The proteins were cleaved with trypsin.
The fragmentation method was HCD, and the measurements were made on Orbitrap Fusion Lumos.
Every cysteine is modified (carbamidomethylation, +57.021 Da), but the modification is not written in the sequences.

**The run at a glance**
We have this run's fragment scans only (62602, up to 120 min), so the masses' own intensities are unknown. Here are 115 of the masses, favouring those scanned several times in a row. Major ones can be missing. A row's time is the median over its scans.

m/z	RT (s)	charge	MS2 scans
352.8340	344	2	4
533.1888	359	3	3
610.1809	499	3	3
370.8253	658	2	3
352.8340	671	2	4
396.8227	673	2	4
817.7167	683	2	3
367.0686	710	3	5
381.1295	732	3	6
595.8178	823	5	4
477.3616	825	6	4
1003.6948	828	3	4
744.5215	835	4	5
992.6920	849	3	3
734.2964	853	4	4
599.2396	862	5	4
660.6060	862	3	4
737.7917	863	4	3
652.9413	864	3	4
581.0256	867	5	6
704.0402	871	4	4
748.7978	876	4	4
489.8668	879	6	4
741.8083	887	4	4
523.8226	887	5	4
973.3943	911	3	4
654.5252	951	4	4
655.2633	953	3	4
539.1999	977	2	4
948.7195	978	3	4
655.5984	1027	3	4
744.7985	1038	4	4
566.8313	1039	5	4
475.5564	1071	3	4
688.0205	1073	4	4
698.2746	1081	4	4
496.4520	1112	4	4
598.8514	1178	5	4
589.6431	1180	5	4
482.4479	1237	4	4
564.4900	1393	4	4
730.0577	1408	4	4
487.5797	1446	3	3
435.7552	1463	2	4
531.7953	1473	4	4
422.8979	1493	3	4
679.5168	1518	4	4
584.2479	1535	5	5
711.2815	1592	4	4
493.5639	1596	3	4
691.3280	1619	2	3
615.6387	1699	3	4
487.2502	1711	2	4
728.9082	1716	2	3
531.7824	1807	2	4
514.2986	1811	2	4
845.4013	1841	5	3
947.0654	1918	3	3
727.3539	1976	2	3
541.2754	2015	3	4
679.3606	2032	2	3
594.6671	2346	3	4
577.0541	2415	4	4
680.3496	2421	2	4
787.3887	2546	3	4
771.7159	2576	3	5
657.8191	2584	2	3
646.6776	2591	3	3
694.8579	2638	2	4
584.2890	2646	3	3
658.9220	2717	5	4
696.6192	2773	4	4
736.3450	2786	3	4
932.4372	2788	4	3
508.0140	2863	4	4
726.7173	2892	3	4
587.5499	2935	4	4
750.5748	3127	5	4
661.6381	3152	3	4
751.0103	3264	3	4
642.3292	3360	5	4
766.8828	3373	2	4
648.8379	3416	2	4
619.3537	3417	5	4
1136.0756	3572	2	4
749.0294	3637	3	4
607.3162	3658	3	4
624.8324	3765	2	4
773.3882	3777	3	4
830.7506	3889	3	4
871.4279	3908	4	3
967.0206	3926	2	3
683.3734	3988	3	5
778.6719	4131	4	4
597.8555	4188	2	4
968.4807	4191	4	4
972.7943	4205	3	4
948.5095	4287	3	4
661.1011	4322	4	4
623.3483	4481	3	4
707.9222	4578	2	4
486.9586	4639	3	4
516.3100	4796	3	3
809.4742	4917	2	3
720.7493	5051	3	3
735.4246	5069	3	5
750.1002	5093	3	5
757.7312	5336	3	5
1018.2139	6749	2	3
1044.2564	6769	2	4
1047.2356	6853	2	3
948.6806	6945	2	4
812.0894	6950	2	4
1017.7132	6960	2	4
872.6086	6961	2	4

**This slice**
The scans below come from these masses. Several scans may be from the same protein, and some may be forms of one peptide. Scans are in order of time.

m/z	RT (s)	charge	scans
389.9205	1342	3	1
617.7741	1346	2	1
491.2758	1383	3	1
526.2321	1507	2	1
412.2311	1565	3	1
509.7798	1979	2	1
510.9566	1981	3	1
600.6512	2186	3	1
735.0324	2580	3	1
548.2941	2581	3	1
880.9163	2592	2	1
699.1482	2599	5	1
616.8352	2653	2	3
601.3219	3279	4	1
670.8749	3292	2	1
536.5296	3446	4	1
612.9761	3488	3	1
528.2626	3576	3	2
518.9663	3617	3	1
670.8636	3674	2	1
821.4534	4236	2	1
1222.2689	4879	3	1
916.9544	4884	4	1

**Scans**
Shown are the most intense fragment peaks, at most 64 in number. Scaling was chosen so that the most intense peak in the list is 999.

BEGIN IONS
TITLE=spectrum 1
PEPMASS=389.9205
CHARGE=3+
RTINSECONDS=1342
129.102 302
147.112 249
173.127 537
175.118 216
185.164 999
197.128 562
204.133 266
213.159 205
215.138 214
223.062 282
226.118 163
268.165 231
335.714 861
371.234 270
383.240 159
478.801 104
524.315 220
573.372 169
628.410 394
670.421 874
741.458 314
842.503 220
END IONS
Fragment matches: y1-18 129.102, y1 147.112, a2 185.164, int. LT-18 197.128, b2 213.159, int. LT 215.138, int. APG 226.118, y7(2+) 335.714, y8(2+) 371.234, int. PGKGAL 524.315, y6 573.372, y7 670.421, y8 741.458, y9 842.503
Top candidate: VILTAPGKGALK
Reliability: 0.99
Could also be: none

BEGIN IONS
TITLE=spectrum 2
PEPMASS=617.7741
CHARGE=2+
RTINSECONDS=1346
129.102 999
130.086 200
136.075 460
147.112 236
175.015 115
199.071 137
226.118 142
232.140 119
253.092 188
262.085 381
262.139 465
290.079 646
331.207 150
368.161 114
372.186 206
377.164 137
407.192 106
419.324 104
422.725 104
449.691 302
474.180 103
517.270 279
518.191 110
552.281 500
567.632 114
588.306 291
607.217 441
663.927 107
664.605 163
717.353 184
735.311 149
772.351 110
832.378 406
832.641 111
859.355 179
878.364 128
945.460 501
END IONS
Fragment matches: y2 232.140, a2 262.085, b2 290.079, y3 331.207, y5 517.270, b4 518.191, y6 588.306, y7 717.353, y8 832.378, y9 945.460
Top candidate: CELDEAGEVGR
Reliability: 0.99
Could also be: none

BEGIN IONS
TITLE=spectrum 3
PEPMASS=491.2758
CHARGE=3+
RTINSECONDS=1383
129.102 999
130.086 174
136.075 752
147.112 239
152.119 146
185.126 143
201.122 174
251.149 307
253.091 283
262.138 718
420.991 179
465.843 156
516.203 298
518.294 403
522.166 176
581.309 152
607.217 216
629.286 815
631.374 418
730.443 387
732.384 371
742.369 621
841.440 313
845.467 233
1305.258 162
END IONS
Fragment matches: y1-18 129.102, y1-17 130.086, y1 147.112, int. IA 185.126, y2 262.138, b4 516.203, y5 518.294, b5 629.286, y6 631.374, y7 730.443, b6 742.369, b7 841.440
Top candidate: RDDEIIVIAGKDK
Reliability: 0.99
Could also be: none

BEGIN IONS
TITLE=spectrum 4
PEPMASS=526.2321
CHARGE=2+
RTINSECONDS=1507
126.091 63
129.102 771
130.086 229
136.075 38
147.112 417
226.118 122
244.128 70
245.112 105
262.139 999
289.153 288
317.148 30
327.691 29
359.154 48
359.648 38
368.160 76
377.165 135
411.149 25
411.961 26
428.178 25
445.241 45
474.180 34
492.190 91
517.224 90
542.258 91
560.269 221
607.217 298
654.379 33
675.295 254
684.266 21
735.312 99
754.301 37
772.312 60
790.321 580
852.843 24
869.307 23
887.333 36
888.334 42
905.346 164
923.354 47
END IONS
Fragment matches: y1-18 129.102, y1-17 130.086, y1 147.112, y2-18 244.128, y2-17 245.112, y2 262.139, y3-18 359.154, y3 377.165, parent-18(2+) 517.224, b6 675.295, b7-18 772.312, b7 790.321, b8-18 887.333, b8 905.346
Top candidate: FSEPDVDDK
Reliability: 0.80
Could also be: none

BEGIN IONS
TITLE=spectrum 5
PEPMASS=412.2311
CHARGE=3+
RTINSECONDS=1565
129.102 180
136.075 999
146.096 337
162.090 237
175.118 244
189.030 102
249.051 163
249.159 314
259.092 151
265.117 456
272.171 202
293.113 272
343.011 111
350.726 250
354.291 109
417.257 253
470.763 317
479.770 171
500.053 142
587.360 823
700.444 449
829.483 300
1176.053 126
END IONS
Fragment matches: Y immonium 136.075, y1 175.118, a2 249.159, int. EE 259.092, int. YE-28 265.117, int. YE 293.113, y6(2+) 350.726, y3 417.257, y8-18(2+) 470.763, y8(2+) 479.770, y5 587.360, y6 700.444, y7 829.483
Top candidate: LYEELGLNKR
Reliability: 0.99
Could also be: none

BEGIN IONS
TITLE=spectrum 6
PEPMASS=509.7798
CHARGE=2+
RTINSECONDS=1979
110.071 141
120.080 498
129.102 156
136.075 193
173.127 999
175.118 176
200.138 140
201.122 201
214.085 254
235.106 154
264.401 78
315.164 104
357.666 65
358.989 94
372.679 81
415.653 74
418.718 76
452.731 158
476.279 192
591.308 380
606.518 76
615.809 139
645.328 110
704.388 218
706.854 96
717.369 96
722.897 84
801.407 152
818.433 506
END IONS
Fragment matches: a2 173.127, y1 175.118, b2 201.122, b3 315.164, y4 476.279, y5 591.308, y6 704.388, y7-17 801.407, y7 818.433
Top candidate: SLNLDSTLR
Reliability: 0.99
Could also be: none

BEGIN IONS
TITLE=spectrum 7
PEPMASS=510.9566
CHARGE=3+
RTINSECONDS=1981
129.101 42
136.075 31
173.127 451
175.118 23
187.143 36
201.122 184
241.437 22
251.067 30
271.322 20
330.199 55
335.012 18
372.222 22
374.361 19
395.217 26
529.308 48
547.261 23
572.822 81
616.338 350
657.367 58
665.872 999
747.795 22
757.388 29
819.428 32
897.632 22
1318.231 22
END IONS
Fragment matches: a2 173.127, y1 175.118, b2 201.122, y5(2+) 330.199, y9(2+) 529.308, y10(2+) 572.822, y11(2+) 616.338, y12(2+) 665.872, y6-17 757.388
Top candidate: TVVSSGLIDRVTQR
Reliability: 0.90
Could also be: none

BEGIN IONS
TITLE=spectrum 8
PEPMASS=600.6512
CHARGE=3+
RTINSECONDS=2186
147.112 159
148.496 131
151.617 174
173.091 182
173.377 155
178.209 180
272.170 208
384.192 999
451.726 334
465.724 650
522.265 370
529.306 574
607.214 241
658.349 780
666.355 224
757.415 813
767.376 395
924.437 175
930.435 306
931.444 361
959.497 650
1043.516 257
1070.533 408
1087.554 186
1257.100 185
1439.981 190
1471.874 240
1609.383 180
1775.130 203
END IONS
Fragment matches: no assignments
Top candidate: no confident match

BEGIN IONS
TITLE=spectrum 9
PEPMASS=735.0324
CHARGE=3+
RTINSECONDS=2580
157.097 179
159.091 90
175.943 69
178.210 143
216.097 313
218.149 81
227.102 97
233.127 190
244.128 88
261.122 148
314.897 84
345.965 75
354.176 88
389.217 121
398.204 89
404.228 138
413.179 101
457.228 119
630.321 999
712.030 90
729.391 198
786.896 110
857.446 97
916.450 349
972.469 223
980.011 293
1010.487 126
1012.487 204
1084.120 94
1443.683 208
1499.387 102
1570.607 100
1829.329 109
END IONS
Fragment matches: b2 157.097, W immonium 159.091, int. SQ 216.097, y2 218.149, int. PE 227.102, int. PY-28 233.127, b3 244.128, int. PY 261.122, b4-18 354.176, int. PYK 389.217, y3 404.228, int. PEW 413.179, y5 630.321, y6 729.391, b8 857.446, y15(2+) 916.450, y8 972.469, y12 1443.683
Top candidate: GVSQPYKPSTWDQVPEWAK
Reliability: 0.99
Could also be: none

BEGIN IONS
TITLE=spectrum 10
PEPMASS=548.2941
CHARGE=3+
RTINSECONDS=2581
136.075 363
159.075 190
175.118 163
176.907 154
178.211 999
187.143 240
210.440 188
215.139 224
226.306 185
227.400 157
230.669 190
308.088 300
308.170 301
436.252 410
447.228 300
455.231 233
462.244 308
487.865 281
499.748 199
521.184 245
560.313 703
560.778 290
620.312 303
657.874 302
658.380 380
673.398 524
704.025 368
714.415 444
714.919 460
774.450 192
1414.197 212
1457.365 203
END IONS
Fragment matches: Y immonium 136.075, y1 175.118, b3 308.170, y4 447.228, b5 462.244, y5 560.313, y6 673.398
Top candidate: AHVPGPYTFILNGTR
Reliability: 0.90
Could also be: none

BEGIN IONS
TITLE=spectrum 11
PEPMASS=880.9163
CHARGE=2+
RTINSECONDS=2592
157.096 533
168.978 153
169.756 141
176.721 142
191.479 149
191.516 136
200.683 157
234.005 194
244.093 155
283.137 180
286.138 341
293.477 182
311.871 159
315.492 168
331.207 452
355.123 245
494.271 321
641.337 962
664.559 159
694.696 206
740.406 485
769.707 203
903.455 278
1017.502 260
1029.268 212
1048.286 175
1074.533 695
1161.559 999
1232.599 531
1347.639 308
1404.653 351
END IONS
Fragment matches: int. GV 157.096, y3 331.207, y4 494.271, y5 641.337, y6 740.406, y7 903.455, y8 1017.502, y9 1074.533, y10 1161.559, y11 1232.599, y12 1347.639
Top candidate: VEANDASGNYVFYGVR
Reliability: 0.99
Could also be: none

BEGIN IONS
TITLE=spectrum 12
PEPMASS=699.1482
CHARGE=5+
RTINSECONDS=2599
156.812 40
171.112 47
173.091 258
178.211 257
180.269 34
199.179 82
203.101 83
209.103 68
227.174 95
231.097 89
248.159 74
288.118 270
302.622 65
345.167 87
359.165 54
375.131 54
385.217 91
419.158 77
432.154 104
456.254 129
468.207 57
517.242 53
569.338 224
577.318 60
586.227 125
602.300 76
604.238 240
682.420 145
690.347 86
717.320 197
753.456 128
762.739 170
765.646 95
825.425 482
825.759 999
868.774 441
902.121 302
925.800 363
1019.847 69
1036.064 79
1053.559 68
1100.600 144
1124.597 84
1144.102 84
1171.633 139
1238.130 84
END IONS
Fragment matches: b2 173.091, y2 248.159, b3 288.118, int. DMQ 375.131, y3 385.217, b4 419.158, y4 456.254, y5 569.338, y6 682.420, y7 753.456, y10 1053.559, y11 1124.597
Top candidate: TADMQAIATEGMSQGLDKDYLKADNAAIIAHTK
Reliability: 0.90
Could also be: none

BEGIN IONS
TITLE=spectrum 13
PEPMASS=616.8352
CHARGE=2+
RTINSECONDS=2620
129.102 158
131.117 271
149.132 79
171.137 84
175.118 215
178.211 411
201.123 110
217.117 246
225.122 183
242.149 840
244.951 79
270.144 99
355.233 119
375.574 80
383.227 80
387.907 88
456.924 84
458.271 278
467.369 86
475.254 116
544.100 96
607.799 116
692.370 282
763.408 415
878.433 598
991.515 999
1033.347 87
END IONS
Fragment matches: y1 175.118, b2-17 225.122, b2 242.149, b3 355.233, y4 458.271, y6 692.370, y7 763.408, y8 878.433, y9 991.515
Top candidate: LQLDASFSPVR
Reliability: 0.99
Could also be: none

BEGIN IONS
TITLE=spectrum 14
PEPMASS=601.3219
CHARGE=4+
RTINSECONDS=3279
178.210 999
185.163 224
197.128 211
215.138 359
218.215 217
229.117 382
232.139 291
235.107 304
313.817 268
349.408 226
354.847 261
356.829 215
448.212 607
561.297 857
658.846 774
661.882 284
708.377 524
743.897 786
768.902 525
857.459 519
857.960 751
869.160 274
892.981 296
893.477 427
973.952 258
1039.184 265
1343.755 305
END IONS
Fragment matches: a2 215.138, y12(2+) 658.846, y13(2+) 708.377, y14(2+) 743.897, y17(2+) 857.459, y17(2+) isotope 857.960, y18(2+) 892.981, y18(2+) isotope 893.477
Top candidate: ELIDFAGGIAVNALGHCHPALVK
Reliability: 0.60
Could also be: none

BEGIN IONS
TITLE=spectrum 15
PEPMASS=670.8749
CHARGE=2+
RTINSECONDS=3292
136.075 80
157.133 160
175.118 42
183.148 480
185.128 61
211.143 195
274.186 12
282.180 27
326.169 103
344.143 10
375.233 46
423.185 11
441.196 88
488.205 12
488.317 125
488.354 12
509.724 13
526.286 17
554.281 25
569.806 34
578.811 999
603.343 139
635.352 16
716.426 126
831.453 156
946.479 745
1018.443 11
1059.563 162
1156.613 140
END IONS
Fragment matches: a2 157.133, y1 175.118, int. LP-28 183.148, b2 185.128, int. LP 211.143, b3 282.180, y9-18(2+) 569.806, y9(2+) 578.811, y10(2+) 635.352, y8 1059.563, y9 1156.613
Top candidate: ALPSLREENRR
Reliability: 0.70
Could also be: none

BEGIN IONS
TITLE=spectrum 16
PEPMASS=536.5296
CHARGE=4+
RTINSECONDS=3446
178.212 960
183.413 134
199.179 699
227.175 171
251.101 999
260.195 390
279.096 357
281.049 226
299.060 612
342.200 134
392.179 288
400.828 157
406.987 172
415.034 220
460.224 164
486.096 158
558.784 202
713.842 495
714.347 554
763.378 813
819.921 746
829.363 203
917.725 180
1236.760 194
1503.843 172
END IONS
Fragment matches: a2 199.179, b2 227.175, y2 260.195, b3 342.200, int. IDY 392.179, y12(2+) 713.842, y12(2+) isotope 714.347, y13(2+) 763.378, y14(2+) 819.921
Top candidate: LIDYLVDEFKKESGMDLK
Reliability: 0.90
Could also be: none

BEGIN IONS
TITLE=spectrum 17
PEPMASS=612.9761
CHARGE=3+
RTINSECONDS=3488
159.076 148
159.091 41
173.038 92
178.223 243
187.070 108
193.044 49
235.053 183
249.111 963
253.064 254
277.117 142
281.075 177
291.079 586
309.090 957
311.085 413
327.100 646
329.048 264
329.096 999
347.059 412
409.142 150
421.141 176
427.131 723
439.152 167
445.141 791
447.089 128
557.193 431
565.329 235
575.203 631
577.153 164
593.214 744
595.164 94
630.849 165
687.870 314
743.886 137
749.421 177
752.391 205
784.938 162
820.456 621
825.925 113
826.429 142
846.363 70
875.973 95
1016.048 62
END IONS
Fragment matches: a2 159.076, b2 187.070, y11(2+) 565.329, y12(2+) 630.849, y13(2+) 687.870, y14(2+) 752.391, y15(2+) 825.925, y15(2+) isotope 826.429
Top candidate: DAFENMGAQLVKEVASK
Reliability: 0.90
Could also be: none

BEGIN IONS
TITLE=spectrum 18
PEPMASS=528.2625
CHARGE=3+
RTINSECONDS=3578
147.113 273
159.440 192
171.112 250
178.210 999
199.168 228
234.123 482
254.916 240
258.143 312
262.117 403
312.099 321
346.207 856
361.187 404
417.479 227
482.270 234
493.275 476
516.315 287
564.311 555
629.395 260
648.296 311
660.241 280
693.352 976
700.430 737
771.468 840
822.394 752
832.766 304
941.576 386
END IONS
Fragment matches: y1 147.113, int. VA 171.112, a2 234.123, y2-17 258.143, b2 262.117, y3 346.207, b3 361.187, y4 493.275, y5 564.311, b6 648.296, y6 693.352, y7 822.394
Top candidate: NFVAESLEEAFAQK
Reliability: 0.99
Could also be: none

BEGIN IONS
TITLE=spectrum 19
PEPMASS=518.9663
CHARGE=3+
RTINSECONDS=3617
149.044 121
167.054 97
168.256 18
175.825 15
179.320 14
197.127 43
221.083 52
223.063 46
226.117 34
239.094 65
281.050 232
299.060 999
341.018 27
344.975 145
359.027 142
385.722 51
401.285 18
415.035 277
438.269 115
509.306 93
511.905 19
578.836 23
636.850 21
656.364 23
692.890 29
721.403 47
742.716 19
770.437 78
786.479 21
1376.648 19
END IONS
Fragment matches: y3 401.285, y11(2+) 578.836, y13(2+) 692.890, y14(2+) 721.403, y7 786.479
Top candidate: LGLDAALDKAADLLR
Reliability: 0.90
Could also be: none

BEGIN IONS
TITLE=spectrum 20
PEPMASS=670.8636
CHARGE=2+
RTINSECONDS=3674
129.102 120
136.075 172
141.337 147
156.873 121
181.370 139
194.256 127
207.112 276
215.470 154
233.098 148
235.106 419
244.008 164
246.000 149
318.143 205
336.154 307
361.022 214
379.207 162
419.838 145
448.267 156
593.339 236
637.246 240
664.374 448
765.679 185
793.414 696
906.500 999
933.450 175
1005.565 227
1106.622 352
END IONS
Fragment matches: Y immonium 136.075, a2 207.112, b2 235.106, b3-18 318.143, b3 336.154, y3 379.207, y5 593.339, y6 664.374, y7 793.414, y8 906.500, y9 1005.565, y10 1106.622
Top candidate: AYTVIEAITGFR
Reliability: 0.99
Could also be: none

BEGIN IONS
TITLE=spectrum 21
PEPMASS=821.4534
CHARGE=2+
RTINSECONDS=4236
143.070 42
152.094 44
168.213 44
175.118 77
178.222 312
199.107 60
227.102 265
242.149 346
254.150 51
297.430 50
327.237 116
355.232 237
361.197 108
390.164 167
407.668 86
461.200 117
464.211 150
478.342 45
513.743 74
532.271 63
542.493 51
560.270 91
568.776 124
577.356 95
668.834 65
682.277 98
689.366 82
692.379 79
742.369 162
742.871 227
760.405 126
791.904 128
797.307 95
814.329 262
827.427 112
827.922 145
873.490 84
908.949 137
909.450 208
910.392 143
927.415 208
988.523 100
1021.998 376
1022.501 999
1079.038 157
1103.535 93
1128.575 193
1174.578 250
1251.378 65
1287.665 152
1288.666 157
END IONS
Fragment matches: no assignments
Top candidate: no confident match

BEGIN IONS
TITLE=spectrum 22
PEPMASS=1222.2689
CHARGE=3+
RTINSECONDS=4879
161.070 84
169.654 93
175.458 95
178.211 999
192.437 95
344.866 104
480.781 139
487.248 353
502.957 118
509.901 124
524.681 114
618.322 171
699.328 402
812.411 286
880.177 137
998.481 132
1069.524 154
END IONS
Fragment matches: y5 487.248, b6 618.322, y7 699.328, y8 812.411, y9 998.481, y10 1069.524
Top candidate: AGQYVVPNAESGAEALAAVNMPENLVAWLPDPDGAK
Reliability: 0.60
Could also be: none

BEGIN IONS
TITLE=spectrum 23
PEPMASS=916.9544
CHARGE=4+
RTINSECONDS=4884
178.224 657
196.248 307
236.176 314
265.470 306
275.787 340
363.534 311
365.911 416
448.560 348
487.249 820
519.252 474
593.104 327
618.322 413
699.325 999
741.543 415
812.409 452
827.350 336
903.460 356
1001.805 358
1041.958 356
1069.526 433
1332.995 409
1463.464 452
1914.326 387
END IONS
Fragment matches: y5 487.249, b5 519.252, b6 618.322, y7 699.325, y8 812.409, y10 1069.526
Top candidate: AGQYVVPNAESGAEALAAVNMPENLVAWLPDPDGAK
Reliability: 0.60
Could also be: none

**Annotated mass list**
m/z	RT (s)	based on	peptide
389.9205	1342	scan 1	VILTAPGKGALK
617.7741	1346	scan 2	CELDEAGEVGR
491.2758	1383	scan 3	RDDEIIVIAGKDK
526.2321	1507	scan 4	FSEPDVDDK (uncertain)
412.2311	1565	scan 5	LYEELGLNKR
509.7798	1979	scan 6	SLNLDSTLR
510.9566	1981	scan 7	TVVSSGLIDRVTQR
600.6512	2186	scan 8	no label
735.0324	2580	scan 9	GVSQPYKPSTWDQVPEWAK
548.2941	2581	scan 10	AHVPGPYTFILNGTR
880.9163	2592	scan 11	VEANDASGNYVFYGVR
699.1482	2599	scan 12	TADMQAIATEGMSQGLDKDYLKADNAAIIAHTK
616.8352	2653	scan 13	LQLDASFSPVR
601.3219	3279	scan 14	ELIDFAGGIAVNALGHCHPALVK (uncertain)
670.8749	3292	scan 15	ALPSLREENRR (uncertain)
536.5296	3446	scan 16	LIDYLVDEFKKESGMDLK
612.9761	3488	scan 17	DAFENMGAQLVKEVASK
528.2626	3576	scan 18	NFVAESLEEAFAQK
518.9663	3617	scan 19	LGLDAALDKAADLLR
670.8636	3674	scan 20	AYTVIEAITGFR
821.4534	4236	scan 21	no label
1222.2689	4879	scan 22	AGQYVVPNAESGAEALAAVNMPENLVAWLPDPDGAK (uncertain)
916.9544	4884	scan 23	AGQYVVPNAESGAEALAAVNMPENLVAWLPDPDGAK (uncertain)